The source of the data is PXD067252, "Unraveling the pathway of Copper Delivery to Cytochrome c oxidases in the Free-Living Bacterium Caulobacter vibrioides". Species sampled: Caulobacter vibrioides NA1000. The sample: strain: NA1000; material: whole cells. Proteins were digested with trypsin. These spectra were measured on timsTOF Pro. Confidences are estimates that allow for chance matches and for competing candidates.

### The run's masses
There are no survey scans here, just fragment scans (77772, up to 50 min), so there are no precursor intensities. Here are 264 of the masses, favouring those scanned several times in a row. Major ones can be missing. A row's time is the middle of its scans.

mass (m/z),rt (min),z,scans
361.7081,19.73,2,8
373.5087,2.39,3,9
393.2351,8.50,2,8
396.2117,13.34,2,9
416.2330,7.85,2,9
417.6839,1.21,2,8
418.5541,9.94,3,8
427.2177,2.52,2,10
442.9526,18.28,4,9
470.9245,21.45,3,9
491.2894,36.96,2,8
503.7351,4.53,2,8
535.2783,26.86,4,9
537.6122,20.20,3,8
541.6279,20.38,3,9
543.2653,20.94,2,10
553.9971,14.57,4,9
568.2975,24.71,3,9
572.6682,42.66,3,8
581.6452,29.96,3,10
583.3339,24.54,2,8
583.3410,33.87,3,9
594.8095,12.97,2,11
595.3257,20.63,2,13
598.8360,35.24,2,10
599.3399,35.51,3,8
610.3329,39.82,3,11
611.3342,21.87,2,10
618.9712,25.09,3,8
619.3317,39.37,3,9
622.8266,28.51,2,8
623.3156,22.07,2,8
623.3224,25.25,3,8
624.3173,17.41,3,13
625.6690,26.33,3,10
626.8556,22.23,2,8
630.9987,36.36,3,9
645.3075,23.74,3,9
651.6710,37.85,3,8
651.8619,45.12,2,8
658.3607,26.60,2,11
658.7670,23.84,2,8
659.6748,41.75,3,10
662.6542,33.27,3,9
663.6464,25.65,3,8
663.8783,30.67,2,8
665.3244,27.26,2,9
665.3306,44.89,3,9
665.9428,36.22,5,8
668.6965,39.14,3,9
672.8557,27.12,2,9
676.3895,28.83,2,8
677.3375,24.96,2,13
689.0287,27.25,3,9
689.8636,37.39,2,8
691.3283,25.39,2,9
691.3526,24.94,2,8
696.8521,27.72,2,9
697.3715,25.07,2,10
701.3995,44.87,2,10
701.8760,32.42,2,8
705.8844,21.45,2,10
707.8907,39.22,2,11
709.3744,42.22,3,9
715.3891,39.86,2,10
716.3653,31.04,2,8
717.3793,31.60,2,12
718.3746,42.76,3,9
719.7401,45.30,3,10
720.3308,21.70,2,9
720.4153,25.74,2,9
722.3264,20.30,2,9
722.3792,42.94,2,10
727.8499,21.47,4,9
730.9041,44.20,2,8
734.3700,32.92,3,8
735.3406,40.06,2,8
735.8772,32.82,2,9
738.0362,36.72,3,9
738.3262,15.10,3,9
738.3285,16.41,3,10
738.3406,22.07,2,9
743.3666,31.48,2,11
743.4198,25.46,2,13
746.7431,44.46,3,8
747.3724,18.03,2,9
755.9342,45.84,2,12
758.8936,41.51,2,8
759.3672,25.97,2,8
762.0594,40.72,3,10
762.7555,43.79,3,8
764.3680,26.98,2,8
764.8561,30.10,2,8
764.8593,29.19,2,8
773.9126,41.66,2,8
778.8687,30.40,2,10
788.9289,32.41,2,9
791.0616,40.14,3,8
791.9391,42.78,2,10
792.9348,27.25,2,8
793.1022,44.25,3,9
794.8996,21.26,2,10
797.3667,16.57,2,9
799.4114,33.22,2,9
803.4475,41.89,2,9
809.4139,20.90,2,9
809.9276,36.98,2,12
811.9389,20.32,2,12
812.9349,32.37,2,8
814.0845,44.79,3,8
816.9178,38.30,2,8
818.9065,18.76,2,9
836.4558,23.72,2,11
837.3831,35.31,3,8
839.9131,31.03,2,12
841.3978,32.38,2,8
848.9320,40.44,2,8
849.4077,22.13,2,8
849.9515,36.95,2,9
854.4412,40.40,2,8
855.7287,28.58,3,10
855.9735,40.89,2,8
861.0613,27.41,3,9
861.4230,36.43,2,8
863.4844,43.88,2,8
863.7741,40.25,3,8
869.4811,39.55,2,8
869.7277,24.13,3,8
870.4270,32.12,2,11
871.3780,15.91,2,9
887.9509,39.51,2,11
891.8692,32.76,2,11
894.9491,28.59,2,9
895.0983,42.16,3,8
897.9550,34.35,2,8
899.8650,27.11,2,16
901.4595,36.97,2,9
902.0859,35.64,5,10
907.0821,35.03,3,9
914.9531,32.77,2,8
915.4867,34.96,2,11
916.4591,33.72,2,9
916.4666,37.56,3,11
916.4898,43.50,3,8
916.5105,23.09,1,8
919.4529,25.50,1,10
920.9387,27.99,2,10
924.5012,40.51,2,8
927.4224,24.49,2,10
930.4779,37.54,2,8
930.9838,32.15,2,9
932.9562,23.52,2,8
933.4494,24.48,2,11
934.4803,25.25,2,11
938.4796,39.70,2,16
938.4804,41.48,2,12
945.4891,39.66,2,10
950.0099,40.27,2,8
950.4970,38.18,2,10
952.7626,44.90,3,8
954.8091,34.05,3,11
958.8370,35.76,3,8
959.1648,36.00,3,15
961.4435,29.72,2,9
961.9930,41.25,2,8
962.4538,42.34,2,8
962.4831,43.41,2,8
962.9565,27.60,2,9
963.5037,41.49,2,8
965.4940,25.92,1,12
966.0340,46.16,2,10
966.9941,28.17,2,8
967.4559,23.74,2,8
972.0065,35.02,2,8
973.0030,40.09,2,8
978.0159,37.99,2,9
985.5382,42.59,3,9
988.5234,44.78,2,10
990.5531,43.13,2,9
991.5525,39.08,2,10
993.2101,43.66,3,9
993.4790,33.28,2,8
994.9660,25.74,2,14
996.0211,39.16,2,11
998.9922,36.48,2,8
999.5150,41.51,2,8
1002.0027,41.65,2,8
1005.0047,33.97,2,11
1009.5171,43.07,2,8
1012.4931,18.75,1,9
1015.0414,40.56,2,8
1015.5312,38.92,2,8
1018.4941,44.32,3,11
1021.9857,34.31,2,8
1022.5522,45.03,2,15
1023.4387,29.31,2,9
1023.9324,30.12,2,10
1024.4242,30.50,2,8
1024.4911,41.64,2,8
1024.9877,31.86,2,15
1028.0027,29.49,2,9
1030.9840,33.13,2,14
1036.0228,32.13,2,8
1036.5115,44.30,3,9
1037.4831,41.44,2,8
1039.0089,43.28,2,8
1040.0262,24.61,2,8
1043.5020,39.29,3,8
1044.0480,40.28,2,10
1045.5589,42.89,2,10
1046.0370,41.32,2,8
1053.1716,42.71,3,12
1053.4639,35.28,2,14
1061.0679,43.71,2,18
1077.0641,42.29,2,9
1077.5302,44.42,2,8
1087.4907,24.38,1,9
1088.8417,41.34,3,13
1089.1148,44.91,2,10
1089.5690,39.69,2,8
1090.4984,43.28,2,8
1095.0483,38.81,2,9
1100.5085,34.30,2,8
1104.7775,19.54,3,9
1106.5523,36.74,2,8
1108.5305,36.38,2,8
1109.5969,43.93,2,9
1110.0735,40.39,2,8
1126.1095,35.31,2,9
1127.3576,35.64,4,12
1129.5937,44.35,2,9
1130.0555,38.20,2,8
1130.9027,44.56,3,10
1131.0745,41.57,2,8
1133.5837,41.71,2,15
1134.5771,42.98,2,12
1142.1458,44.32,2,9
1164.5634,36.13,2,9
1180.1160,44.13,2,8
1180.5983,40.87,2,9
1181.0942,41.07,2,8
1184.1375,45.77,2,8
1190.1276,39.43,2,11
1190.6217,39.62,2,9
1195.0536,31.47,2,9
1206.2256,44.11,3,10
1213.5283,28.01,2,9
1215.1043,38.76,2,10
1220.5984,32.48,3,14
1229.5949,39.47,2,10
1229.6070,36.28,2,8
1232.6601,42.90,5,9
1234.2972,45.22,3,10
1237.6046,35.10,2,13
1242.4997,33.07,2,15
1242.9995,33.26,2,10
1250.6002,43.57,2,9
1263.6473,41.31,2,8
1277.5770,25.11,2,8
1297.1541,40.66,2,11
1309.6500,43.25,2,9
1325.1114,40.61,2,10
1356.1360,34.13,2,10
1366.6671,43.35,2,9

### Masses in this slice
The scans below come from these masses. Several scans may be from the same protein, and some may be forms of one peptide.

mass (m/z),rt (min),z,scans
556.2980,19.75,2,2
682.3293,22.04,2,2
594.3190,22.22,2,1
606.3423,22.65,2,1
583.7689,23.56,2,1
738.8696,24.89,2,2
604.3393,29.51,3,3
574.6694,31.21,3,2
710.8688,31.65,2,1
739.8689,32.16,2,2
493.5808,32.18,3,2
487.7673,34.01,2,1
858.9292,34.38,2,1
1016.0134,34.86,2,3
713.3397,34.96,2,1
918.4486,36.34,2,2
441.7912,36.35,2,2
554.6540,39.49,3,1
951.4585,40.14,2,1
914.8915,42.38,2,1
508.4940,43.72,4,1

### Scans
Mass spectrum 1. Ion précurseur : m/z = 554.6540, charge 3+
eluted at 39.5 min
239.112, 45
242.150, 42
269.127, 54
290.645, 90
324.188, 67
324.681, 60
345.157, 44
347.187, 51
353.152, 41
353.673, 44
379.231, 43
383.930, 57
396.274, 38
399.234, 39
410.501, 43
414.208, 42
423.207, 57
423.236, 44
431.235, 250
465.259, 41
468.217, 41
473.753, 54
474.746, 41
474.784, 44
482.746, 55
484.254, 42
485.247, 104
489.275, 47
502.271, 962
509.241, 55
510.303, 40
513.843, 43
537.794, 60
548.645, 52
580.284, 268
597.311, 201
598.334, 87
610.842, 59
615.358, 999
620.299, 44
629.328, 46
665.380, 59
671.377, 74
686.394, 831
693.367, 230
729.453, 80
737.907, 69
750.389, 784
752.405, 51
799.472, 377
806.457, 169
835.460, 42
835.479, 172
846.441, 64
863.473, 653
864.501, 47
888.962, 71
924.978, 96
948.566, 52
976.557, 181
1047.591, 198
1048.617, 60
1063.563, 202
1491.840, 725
Assignments: [(414.208, "y3-NH3+"), (423.236, "b8-H2O++"), (431.235, "y3+"), (465.259, "int(PRPN)"), (485.247, "y4-NH3+"), (502.271, "y4+"), (548.645, "prec-H2O+++"), (580.284, "int(PRPND)"), (598.334, "y5-NH3+"), (610.842, "y11-H2O++"), (615.358, "y5+"), (686.394, "y6+"), (693.367, "int(PRPNDL)"), (737.907, "y13-NH3++"), (750.389, "b7+"), (799.472, "y7+"), (835.479, "a8+"), (846.441, "b8-NH3+"), (863.473, "b8+"), (948.566, "a9+"), (976.557, "b9+"), (1047.591, "b10+"), (1491.840, "y13+")]
Proposed sequence: GLPRPNDLLALAQQR - 0.99

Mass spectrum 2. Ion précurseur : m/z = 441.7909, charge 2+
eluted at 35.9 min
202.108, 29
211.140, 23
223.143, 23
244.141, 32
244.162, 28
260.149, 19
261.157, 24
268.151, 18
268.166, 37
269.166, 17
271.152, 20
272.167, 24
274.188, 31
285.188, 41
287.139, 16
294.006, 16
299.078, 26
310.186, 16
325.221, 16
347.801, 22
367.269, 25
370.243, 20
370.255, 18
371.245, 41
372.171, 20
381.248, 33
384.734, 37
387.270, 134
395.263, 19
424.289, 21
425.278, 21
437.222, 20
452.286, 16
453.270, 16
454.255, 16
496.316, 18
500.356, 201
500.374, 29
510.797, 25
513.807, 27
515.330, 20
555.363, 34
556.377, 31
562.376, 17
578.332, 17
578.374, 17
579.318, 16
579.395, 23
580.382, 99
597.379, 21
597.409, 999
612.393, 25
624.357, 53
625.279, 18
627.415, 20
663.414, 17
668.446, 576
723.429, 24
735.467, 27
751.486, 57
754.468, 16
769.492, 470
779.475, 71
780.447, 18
Assignments: [(268.166, "b3-H2O+"), (274.188, "y2+"), (370.243, "y3-NH3+"), (387.270, "y3+"), (395.263, "int(APLL)"), (496.316, "b5+"), (500.356, "y4+"), (580.382, "y5-NH3+"), (597.409, "y5+"), (668.446, "y6+"), (751.486, "y7-H2O+"), (769.492, "y7+")]
Proposed sequence: LTAPLLVR - 0.99

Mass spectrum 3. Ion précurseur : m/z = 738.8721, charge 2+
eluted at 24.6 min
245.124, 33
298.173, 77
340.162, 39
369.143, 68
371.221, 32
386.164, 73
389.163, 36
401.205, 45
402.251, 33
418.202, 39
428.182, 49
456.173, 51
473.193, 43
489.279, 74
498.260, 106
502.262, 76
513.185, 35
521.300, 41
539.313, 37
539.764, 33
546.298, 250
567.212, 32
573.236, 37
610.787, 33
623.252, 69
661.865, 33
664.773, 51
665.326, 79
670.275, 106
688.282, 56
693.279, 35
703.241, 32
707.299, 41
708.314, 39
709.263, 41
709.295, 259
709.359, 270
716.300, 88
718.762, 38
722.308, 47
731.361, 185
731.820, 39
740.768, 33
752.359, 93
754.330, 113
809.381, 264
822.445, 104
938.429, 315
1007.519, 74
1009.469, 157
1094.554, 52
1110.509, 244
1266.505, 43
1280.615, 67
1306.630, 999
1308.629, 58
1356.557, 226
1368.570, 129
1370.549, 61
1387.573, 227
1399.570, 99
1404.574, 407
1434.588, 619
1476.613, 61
Assignments: [(401.205, "int(VTAE)"), (498.260, "int(PVTAE)"), (502.262, "y4+"), (665.326, "y5+"), (752.359, "y6+"), (809.381, "y7+"), (938.429, "y8+"), (1009.469, "y9+"), (1110.509, "y10+"), (1306.630, "y12+")]
Proposed sequence: VAPVTAEGSYTPER - 0.99

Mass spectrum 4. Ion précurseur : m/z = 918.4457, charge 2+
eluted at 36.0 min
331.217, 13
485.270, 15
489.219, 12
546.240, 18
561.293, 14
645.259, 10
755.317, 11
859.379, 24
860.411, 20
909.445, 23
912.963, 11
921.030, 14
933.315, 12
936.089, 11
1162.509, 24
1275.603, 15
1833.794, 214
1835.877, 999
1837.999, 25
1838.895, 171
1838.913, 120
Assignments: [(485.270, "b4+"), (546.240, "b9++"), (561.293, "y5+"), (860.411, "b7+"), (909.445, "prec-H2O++"), (1162.509, "b10+"), (1275.603, "b11+"), (1835.877, "prec+")]
Proposed sequence: AAWRPYDAC(+57.02)ALIEDGK - 0.90

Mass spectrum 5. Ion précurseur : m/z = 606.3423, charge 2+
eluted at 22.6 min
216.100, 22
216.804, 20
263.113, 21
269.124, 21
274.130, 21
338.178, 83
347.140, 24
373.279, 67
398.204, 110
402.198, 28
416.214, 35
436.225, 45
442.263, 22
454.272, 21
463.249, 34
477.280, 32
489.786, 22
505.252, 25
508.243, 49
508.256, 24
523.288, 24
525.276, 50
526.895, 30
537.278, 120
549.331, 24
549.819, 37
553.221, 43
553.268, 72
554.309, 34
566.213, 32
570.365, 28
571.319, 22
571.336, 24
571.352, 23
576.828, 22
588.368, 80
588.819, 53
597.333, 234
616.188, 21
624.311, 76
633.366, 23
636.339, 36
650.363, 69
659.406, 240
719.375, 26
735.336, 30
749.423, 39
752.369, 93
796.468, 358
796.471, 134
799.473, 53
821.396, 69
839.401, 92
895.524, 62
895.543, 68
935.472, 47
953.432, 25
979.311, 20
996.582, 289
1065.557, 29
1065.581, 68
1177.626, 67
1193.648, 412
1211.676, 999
Assignments: [(216.100, "b2+"), (373.279, "y3+"), (398.204, "b4-H2O+"), (416.214, "b4+"), (442.263, "int(QSLL)"), (489.786, "y9-H2O++"), (525.276, "a5+"), (553.268, "b5+"), (570.365, "y5-H2O+"), (571.352, "y5-NH3+"), (588.368, "y5+"), (597.333, "prec-H2O++"), (624.311, "b6+"), (659.406, "y6+"), (735.336, "b7-NH3+"), (752.369, "b7+"), (796.468, "y7+"), (821.396, "b8-H2O+"), (839.401, "b8+"), (895.543, "y8+"), (935.472, "b9-NH3+"), (996.582, "y9+"), (1065.557, "b10+"), (1211.676, "prec+")]
Proposed sequence: NTTVHAQSLLK - 0.99

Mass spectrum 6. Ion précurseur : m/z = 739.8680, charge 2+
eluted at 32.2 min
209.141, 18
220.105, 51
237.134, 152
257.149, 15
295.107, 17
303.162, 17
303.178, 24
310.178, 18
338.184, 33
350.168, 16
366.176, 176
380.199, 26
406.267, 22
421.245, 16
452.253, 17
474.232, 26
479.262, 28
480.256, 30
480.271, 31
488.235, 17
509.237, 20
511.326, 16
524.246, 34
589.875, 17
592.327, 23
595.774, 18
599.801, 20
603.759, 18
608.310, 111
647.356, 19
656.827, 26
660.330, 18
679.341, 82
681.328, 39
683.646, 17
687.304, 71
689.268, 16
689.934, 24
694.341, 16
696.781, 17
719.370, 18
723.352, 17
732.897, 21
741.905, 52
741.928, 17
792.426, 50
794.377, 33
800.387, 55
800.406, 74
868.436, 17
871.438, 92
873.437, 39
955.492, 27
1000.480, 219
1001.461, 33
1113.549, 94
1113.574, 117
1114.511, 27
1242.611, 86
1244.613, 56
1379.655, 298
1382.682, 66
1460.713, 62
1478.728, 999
Assignments: [(209.141, "a2+"), (237.134, "b2+"), (338.184, "a3+"), (366.176, "b3+"), (479.262, "b4+"), (509.237, "int(HELE)"), (524.246, "y4+"), (608.310, "b5+"), (679.341, "b6+"), (681.328, "y11-H2O++"), (687.304, "y5+"), (792.426, "b7+"), (800.387, "y6+"), (871.438, "y7+"), (955.492, "b8+"), (1000.480, "y8+"), (1113.549, "y9+"), (1242.611, "y10+"), (1379.655, "y11+"), (1478.728, "prec+")]
Proposed sequence: VHELEAIYEYGR - 0.99

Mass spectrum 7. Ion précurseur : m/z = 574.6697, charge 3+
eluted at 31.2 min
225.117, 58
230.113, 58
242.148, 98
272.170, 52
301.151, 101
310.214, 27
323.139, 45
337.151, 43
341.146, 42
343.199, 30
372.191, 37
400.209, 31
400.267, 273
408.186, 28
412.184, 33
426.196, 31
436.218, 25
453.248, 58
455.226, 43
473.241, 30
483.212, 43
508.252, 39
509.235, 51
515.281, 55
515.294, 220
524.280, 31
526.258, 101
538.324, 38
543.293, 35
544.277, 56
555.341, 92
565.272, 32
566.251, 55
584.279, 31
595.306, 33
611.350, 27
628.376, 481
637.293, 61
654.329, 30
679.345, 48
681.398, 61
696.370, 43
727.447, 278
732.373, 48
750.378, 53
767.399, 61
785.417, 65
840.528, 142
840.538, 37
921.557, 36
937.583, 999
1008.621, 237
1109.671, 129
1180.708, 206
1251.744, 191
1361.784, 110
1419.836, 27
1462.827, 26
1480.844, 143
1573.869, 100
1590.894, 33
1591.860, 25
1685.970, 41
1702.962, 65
Assignments: [(230.113, "int(QT)"), (242.148, "b2+"), (272.170, "y2+"), (301.151, "int(TQA)"), (310.214, "int(PLV)"), (343.199, "b3+"), (372.191, "int(TQAA)"), (400.267, "y3+"), (453.248, "b4-H2O+"), (515.294, "y4+"), (524.280, "b5-H2O+"), (538.324, "int(PLVLD)"), (555.341, "y10++"), (611.350, "y5-NH3+"), (628.376, "y5+"), (681.398, "y13-H2O++"), (696.370, "b7-H2O+"), (727.447, "y6+"), (767.399, "b8-H2O+"), (785.417, "b8+"), (840.528, "y7+"), (937.583, "y8+"), (1008.621, "y9+"), (1109.671, "y10+"), (1180.708, "y11+"), (1251.744, "y12+"), (1361.784, "y13-H2O+"), (1462.827, "y14-H2O+"), (1480.844, "y14+"), (1590.894, "y15-H2O+"), (1591.860, "y15-NH3+")]
Proposed sequence: LQTQAATAPLVLDKPR - 0.99

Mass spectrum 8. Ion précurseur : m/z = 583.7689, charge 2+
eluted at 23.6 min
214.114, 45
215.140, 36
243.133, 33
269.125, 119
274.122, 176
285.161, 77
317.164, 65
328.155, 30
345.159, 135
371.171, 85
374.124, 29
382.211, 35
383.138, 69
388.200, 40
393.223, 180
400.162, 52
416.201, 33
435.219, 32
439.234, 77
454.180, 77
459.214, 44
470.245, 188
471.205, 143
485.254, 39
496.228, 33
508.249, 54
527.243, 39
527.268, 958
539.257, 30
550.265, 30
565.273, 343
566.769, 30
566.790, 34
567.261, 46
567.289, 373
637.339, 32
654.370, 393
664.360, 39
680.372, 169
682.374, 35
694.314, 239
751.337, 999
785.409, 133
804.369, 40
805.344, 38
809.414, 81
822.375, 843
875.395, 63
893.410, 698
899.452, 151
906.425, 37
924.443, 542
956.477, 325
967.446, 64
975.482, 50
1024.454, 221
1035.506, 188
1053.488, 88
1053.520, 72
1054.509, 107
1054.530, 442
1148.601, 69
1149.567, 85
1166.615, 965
Assignments: [(274.122, "b3+"), (317.164, "a4+"), (345.159, "b4+"), (388.200, "a5+"), (393.223, "y3+"), (416.201, "b5+"), (508.249, "y4+"), (565.273, "y5+"), (694.314, "y6+"), (751.337, "y7+"), (804.369, "y8-H2O+"), (805.344, "y8-NH3+"), (822.375, "y8+"), (875.395, "y9-H2O+"), (893.410, "y9+"), (1024.454, "y10+")]
Proposed sequence: AAMAAGEGDFAR - 0.99
Likely interfering peptide: LPGNMAIGHTR (2+), giving b4+ 382.211, y4+ 470.245, y6+ 654.370, y7+ 785.409, y8+ 899.452, y9+ 956.477, y10+ 1053.520

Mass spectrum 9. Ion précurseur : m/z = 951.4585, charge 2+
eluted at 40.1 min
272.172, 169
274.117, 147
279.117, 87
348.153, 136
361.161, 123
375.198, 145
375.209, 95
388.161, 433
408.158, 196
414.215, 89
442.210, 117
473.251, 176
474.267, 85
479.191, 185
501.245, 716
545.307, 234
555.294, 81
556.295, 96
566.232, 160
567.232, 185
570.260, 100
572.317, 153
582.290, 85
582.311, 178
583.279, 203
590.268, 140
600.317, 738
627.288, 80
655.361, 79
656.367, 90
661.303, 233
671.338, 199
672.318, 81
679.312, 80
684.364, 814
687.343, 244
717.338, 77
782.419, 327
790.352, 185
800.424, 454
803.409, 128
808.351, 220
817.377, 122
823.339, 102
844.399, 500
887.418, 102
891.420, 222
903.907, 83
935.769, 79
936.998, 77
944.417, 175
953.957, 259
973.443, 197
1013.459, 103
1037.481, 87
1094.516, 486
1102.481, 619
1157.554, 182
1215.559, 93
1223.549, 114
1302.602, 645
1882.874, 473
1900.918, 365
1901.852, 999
Assignments: [(272.172, "y2+"), (274.117, "b2+"), (388.161, "b3+"), (414.215, "int(WNL)"), (473.251, "a4+"), (501.245, "b4+"), (572.317, "a5+"), (582.311, "b5-H2O+"), (583.279, "b5-NH3+"), (600.317, "b5+"), (684.364, "y6+"), (687.343, "b6+"), (782.419, "b7-H2O+"), (800.424, "b7+"), (844.399, "y7+"), (973.443, "y8+"), (1102.481, "y9+"), (1215.559, "y10+"), (1302.602, "y11+")]
Proposed sequence: SWNLVSIEEC(+57.02)PVTDPR - 0.99
Likely interfering peptide: MFEASLEGFSEEAVAER (2+), giving b2+ 279.117, y3+ 375.198, b3+ 408.158, y4+ 474.267, y5+ 545.307, b6+ 679.312, b7+ 808.351, y10+ 1094.516, y11+ 1223.549

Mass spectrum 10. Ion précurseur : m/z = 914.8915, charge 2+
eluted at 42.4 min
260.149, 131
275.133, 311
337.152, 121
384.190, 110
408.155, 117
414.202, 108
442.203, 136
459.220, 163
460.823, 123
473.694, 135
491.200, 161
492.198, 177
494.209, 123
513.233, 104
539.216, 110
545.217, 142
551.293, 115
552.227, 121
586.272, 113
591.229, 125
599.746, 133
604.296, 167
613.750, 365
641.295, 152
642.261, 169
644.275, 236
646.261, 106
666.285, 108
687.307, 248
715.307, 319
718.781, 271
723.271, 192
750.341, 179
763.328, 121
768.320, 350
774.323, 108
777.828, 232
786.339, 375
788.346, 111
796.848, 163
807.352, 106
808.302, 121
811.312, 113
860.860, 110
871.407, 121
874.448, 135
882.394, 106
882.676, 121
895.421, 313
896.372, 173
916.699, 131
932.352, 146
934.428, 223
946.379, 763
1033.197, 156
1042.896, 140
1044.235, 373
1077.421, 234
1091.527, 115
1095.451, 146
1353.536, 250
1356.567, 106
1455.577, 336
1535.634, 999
Assignments: no ion series assigned
Proposed sequence: unknown
A peptide near this m/z would explain some peaks: TPDQAMAAC(+57.02)MFETVGQA (2+), giving y3+ 275.133, b5+ 513.233, y6+ 604.296, b6+ 644.275, b7+ 715.307, b9+ 946.379, b10+ 1077.421, b12+ 1353.536

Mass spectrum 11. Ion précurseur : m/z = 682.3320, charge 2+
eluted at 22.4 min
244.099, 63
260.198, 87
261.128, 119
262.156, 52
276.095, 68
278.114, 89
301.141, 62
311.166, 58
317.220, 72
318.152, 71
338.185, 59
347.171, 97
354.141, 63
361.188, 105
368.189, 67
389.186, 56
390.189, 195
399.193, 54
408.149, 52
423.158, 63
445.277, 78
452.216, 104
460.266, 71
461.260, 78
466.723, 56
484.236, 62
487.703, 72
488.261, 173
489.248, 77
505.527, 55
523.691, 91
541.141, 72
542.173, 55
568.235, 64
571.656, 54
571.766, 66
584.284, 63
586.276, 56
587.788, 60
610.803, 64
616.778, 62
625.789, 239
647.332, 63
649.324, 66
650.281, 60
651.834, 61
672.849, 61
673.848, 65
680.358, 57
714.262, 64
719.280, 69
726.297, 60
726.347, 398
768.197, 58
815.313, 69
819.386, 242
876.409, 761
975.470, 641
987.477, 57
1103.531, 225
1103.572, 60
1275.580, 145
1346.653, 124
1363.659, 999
Assignments: [(260.198, "y2+"), (261.128, "b2+"), (317.220, "y3+"), (318.152, "b3+"), (361.188, "a4+"), (389.186, "b4+"), (445.277, "y5+"), (488.261, "b5+"), (584.284, "b7-H2O+"), (616.778, "y14-H2O++"), (625.789, "y14++"), (647.332, "y7+"), (819.386, "y9+"), (876.409, "y10+"), (975.470, "y11+"), (1103.531, "y13+"), (1363.659, "prec+")]
Proposed sequence: LM(+15.99)GAVGGDDSGAGLK - 0.99

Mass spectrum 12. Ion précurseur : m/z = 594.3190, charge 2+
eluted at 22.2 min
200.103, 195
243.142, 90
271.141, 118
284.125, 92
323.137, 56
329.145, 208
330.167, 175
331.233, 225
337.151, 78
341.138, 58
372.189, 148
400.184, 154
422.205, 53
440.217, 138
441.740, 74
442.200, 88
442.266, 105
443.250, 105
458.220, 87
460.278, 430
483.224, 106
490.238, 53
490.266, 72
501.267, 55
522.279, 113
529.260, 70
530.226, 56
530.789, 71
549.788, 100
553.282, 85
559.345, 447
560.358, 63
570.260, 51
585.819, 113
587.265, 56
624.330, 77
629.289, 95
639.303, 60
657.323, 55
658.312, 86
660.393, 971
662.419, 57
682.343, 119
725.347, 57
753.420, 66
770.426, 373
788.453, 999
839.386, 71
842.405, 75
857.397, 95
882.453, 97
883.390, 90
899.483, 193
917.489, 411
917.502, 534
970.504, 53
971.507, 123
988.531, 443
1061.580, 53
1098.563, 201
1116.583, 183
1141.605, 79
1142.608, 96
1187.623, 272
Assignments: [(200.103, "b3+"), (271.141, "b4+"), (329.145, "int(AEQ)"), (330.167, "int(TVE)"), (331.233, "y3+"), (372.189, "a5+"), (400.184, "b5+"), (442.266, "y4-H2O+"), (443.250, "y4-NH3+"), (460.278, "y4+"), (549.788, "y11-H2O++"), (559.345, "y5+"), (629.289, "b7+"), (660.393, "y6+"), (788.453, "y7+"), (839.386, "b9-H2O+"), (857.397, "b9+"), (899.483, "y8-H2O+"), (917.489, "y8+"), (971.507, "y9-NH3+"), (988.531, "y9+"), (1116.583, "y11+"), (1187.623, "prec+")]
Proposed sequence: AGAAEQTVEIAK - 0.99

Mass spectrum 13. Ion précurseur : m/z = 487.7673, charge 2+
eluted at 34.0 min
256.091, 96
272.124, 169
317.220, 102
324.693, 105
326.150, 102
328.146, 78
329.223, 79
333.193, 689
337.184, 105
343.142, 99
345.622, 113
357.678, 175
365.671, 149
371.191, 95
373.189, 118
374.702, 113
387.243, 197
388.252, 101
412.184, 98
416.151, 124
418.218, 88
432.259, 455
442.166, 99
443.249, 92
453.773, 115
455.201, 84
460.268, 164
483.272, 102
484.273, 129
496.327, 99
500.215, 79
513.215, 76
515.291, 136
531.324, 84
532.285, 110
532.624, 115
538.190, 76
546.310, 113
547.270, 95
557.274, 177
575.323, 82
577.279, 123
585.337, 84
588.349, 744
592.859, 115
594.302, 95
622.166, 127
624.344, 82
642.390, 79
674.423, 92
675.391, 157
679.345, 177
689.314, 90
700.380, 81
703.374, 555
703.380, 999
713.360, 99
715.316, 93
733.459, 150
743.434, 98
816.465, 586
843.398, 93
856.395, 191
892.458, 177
Assignments: [(272.124, "int(DGV)"), (333.193, "y2+"), (371.191, "int(DGVV)"), (432.259, "y3+"), (531.324, "y4+"), (588.349, "y5+"), (624.344, "b7-H2O+"), (703.380, "y6+"), (816.465, "y7+")]
Proposed sequence: SAIDGVVWK - 0.99

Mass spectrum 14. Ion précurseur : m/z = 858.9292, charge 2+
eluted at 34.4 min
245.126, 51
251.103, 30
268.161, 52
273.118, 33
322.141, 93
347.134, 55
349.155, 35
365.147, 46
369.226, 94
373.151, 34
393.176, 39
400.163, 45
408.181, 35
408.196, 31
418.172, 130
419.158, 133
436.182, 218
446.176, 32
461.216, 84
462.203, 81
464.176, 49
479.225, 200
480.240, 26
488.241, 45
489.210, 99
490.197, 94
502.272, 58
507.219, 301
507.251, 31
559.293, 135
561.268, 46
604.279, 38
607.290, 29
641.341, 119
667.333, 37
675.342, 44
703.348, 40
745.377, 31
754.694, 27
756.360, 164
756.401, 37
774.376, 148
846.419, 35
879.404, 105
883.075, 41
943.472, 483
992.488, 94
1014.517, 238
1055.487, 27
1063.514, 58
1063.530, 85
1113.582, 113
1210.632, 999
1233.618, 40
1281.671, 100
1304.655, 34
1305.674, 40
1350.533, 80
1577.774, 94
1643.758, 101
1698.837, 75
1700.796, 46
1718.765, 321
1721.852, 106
Assignments: [(245.126, "a3+"), (251.103, "int(SY)"), (273.118, "b3+"), (322.141, "int(SYA)"), (347.134, "int(NSY-H2O)"), (365.147, "int(NSY)"), (418.172, "b4-H2O+"), (419.158, "b4-NH3+"), (436.182, "b4+"), (479.225, "a5+"), (489.210, "b5-H2O+"), (490.197, "b5-NH3+"), (502.272, "y4+"), (507.219, "b5+"), (559.293, "y5+"), (604.279, "b6+"), (641.341, "y12++"), (675.342, "a7+"), (703.348, "b7+"), (745.377, "y6+"), (756.360, "b8-H2O+"), (774.376, "b8+"), (846.419, "y7+"), (943.472, "y8+"), (1014.517, "y9+"), (1113.582, "y10+"), (1210.632, "y11+"), (1281.671, "y12+")]
Proposed sequence: ANSYAPVAPTWGVNNR - 0.99

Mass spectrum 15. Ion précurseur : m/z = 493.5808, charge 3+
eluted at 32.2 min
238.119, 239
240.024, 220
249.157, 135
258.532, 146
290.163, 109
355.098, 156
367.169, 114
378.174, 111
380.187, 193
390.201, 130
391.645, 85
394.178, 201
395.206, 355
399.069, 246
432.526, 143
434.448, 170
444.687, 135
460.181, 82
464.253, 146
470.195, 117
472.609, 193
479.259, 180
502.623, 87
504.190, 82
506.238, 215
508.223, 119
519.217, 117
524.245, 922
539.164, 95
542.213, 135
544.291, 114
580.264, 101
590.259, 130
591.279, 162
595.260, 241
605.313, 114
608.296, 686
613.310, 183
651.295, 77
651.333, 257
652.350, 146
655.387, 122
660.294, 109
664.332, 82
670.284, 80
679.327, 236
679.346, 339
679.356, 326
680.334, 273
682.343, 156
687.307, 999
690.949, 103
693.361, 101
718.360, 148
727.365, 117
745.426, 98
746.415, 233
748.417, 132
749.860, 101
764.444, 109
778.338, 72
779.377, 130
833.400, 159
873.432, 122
Same neutral mass as scan 6, at another charge and at about the same time. Shared peaks include scan 6's b4+, b5+, b6+, y4+ and y5+.
Assignments: [(378.174, "y3-NH3+"), (395.206, "y3+"), (479.259, "b4+"), (506.238, "y4-H2O+"), (524.245, "y4+"), (608.296, "b5+"), (670.284, "y5-NH3+"), (679.346, "b6+"), (687.307, "y5+")]
Proposed sequence: VHELEAIYEYGR - 0.99

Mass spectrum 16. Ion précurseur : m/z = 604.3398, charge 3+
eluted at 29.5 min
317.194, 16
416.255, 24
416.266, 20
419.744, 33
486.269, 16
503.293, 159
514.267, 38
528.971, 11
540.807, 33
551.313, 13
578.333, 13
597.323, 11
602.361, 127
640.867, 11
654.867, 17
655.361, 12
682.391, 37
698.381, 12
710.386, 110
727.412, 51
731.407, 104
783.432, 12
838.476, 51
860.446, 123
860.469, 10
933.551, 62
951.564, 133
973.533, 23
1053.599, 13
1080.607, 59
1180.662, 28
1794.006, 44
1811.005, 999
Assignments: [(317.194, "y3+"), (416.266, "y4+"), (419.744, "b7++"), (486.269, "y5-NH3+"), (503.293, "y5+"), (514.267, "b4+"), (540.807, "b9++"), (551.313, "y10++"), (602.361, "y6+"), (640.867, "y12-NH3++"), (654.867, "b11++"), (682.391, "a6+"), (698.381, "b12++"), (710.386, "b6+"), (731.407, "y7+"), (783.432, "b14++"), (838.476, "b7+"), (860.446, "y8+"), (933.551, "b8-H2O+"), (951.564, "b8+"), (973.533, "y9+"), (1080.607, "b9+"), (1811.005, "prec+")]
Proposed sequence: LDREPVKLEEVSVAAR - 0.99

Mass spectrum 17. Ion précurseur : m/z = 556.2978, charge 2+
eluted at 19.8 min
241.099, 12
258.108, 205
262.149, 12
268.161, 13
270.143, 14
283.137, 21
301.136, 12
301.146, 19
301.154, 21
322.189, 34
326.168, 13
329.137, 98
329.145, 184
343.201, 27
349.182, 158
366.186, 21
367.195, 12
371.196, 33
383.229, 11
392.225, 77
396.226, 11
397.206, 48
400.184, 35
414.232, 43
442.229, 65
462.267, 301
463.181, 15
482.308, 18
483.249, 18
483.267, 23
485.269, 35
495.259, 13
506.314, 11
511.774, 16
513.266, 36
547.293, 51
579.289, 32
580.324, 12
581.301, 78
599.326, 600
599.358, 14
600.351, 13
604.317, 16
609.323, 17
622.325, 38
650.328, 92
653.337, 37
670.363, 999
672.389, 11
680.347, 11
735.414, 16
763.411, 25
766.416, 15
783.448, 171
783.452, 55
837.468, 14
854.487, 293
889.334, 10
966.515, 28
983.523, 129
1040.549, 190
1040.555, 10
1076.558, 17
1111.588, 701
Assignments: [(258.108, "b3+"), (262.149, "y2+"), (322.189, "int(IAH)"), (329.145, "b4+"), (349.182, "y3+"), (392.225, "y7++"), (414.232, "a5+"), (442.229, "b5+"), (462.267, "y4+"), (483.267, "y9-H2O++"), (485.269, "a6+"), (495.259, "b6-H2O+"), (511.774, "y10-H2O++"), (513.266, "b6+"), (547.293, "prec-H2O++"), (599.326, "y5+"), (650.328, "b7+"), (653.337, "y6-NH3+"), (670.363, "y6+"), (735.414, "a8+"), (763.411, "b8+"), (766.416, "y7-NH3+"), (783.448, "y7+"), (854.487, "y8+"), (983.523, "y9+"), (1040.549, "y10+"), (1111.588, "prec+")]
Proposed sequence: AGEAIAHLSSR - 0.99

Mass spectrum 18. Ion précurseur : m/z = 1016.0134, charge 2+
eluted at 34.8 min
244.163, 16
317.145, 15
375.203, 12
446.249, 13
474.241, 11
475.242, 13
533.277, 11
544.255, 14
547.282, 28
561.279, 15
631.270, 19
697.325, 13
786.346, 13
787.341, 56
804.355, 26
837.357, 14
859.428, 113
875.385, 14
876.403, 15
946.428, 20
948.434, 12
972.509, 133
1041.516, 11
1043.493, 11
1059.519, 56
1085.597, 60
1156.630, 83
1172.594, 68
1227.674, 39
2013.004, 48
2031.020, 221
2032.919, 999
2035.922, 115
Assignments: [(317.145, "int(TQS)"), (375.203, "y3+"), (474.241, "b4+"), (533.277, "a5+"), (547.282, "y5+"), (561.279, "b5+"), (786.346, "b8-H2O+"), (787.341, "b8-NH3+"), (804.355, "b8+"), (859.428, "y8+"), (875.385, "b9+"), (946.428, "b10+"), (972.509, "y9+"), (1041.516, "b11-H2O+"), (1059.519, "b11+"), (1085.597, "y10+"), (1156.630, "y11+"), (1172.594, "b12+"), (1227.674, "y12+"), (2031.020, "prec+")]
Proposed sequence: MLTQSDGAAAILPSQTAAER - 0.90

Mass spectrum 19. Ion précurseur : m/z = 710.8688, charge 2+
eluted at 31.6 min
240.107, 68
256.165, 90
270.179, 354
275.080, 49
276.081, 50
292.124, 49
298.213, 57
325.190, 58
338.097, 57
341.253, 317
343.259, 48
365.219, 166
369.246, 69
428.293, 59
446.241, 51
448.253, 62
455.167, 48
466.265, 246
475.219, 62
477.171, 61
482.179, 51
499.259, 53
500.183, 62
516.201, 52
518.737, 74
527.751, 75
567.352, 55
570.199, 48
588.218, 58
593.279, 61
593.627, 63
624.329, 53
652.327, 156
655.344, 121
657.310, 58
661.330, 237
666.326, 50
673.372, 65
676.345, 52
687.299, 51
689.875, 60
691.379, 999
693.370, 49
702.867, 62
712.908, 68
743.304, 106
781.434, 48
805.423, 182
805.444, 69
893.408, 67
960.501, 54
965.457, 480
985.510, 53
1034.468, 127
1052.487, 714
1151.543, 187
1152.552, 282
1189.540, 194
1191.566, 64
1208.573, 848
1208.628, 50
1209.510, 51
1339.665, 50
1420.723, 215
Assignments: [(270.179, "b3+"), (275.080, "int(C(+57.02)N)"), (341.253, "a4+"), (365.219, "y3+"), (369.246, "b4+"), (448.253, "y4-H2O+"), (466.265, "y4+"), (652.327, "y12-H2O++"), (661.330, "y12++"), (673.372, "y6-H2O+"), (691.379, "y6+"), (805.423, "y7+"), (965.457, "y8+"), (1034.468, "y9-H2O+"), (1052.487, "y9+"), (1151.543, "y10+"), (1191.566, "y11-NH3+"), (1208.573, "y11+"), (1420.723, "prec+")]
Proposed sequence: VLGVSC(+57.02)NPQTFAK - 0.99

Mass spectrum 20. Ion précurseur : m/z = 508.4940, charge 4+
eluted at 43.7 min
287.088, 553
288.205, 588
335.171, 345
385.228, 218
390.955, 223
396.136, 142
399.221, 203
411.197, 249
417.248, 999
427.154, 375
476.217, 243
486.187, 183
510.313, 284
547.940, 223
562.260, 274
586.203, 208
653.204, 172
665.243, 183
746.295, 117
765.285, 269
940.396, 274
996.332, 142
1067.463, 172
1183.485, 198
Assignments: no ion series assigned
Proposed sequence: no reliable match

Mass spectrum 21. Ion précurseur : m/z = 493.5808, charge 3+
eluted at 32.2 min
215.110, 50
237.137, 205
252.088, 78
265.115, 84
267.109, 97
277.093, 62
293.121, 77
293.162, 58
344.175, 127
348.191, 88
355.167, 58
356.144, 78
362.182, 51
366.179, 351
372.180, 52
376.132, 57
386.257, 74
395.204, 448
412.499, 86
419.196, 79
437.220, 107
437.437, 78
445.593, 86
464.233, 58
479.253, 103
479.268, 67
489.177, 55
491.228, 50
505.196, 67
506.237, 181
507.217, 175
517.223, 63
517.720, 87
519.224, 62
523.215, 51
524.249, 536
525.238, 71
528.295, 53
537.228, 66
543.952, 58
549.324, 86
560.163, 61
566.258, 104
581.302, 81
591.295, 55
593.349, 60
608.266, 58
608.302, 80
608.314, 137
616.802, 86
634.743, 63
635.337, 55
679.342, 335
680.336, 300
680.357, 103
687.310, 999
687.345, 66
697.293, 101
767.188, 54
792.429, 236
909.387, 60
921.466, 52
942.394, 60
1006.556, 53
The same precursor as scan 15 and at about the same time. Recurring here: scan 15's b4+, b5+, b6+, y3+, y4+ and y5+.
Assignments: [(215.110, "y2-NH3+"), (237.137, "b2+"), (267.109, "int(HE)"), (348.191, "int(AIY)"), (366.179, "b3+"), (372.180, "int(ELE)"), (395.204, "y3+"), (479.268, "b4+"), (506.237, "y4-H2O+"), (507.217, "y4-NH3+"), (524.249, "y4+"), (608.302, "b5+"), (679.342, "b6+"), (687.310, "y5+"), (792.429, "b7+")]
Proposed sequence: VHELEAIYEYGR - 0.99

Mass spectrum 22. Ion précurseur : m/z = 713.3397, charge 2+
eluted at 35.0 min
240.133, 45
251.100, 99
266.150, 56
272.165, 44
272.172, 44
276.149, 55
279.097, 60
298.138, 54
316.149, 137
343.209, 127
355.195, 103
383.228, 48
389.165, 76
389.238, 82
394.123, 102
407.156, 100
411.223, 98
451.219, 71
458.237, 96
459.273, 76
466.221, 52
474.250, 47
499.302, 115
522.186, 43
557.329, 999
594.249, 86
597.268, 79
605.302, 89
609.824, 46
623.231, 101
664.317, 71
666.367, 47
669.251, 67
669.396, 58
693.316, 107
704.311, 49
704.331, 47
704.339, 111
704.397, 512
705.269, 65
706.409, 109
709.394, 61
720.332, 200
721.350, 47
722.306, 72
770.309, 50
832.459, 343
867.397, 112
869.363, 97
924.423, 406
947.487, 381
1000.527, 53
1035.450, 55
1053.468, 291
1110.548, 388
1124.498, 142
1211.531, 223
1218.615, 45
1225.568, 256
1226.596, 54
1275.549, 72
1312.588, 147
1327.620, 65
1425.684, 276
Assignments: [(272.172, "y2+"), (343.209, "y3+"), (355.195, "b4-H2O+"), (389.165, "int(TSAE)"), (458.237, "y4+"), (597.268, "y11-H2O++"), (605.302, "y5+"), (704.331, "prec-H2O++"), (720.332, "y6+"), (867.397, "y7+"), (924.423, "y8+"), (1035.450, "y9-H2O+"), (1053.468, "y9+"), (1124.498, "y10+"), (1211.531, "y11+"), (1312.588, "y12+")]
Proposed sequence: ITSAEGFDFDAPR - 0.99
Likely interfering peptide: VTDYDQFPALEK (2+), giving b3+ 316.149, y3+ 389.238, y5+ 557.329, y6+ 704.397, y7+ 832.459, b7+ 869.363, y8+ 947.487, y9+ 1110.548, y10+ 1225.568

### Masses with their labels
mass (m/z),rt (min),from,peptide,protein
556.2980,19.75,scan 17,AGEAIAHLSSR,Quinone oxidoreductase (A0A0H3C4H1)
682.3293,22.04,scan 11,LM(+15.99)GAVGGDDSGAGLK,rbsK
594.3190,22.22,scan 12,AGAAEQTVEIAK,CC_1326
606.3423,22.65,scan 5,NTTVHAQSLLK,xseA
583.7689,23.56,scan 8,AAMAAGEGDFAR,CC_1326
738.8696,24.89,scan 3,VAPVTAEGSYTPER,DUF3617 domain-containing protein (A0A0H3C5D3)
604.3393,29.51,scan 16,LDREPVKLEEVSVAAR,rbsK
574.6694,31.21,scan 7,LQTQAATAPLVLDKPR,LPS export ABC transporter periplasmic protein LptC (A0A0H3C7M2)
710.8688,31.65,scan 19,VLGVSC(+57.02)NPQTFAK,CC_1326
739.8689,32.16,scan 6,VHELEAIYEYGR,glnA3
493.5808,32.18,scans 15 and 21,VHELEAIYEYGR,glnA3
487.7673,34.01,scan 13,SAIDGVVWK,xseA
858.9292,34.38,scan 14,ANSYAPVAPTWGVNNR,glnA3
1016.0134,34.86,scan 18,MLTQSDGAAAILPSQTAAER,LPS export ABC transporter periplasmic protein LptC (A0A0H3C7M2)
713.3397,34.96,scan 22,ITSAEGFDFDAPR,LPS export ABC transporter periplasmic protein LptC (A0A0H3C7M2)
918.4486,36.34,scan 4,AAWRPYDAC(+57.02)ALIEDGK,S-formylglutathione hydrolase (A0A0H3CB24)
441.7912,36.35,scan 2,LTAPLLVR,LPS export ABC transporter periplasmic protein LptC (A0A0H3C7M2)
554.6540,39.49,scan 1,GLPRPNDLLALAQQR,xseA
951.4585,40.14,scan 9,SWNLVSIEEC(+57.02)PVTDPR,CC_1326
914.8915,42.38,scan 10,no label,-
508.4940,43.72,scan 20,no label,-

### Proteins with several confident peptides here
- Scans 1, 5 and 13: 3 peptides of Exodeoxyribonuclease 7 large subunit (xseA, B8GYM1). These scans cover residues 60-68, 311-325 and 340-350 of its 505 residues.
- Scans 2, 7, 18 and 22: 4 peptides of LPS export ABC transporter periplasmic protein LptC (CCNA_01226, A0A0H3C7M2). These scans cover residues 1-20, 61-76, 106-113 and 145-157 of its 210 residues.
- Scans 6, 14, 15 and 21: 2 peptides of Glutamine synthetase (glnA3, A0A0H3CCN7). These scans cover residues 42-53 and 322-337 of its 460 residues.
- Scans 8, 9, 12 and 19: 4 peptides of Uncharacterized RNA methyltransferase CC_1326 (CC_1326, Q9A8M7). These scans cover residues 138-153, 209-220, 351-362 and 368-380 of its 415 residues.
- Scans 11 and 16: 2 peptides of Ribokinase (rbsK, A0A0H3C8D6). These scans cover residues 56-70 and 191-206 of its 303 residues.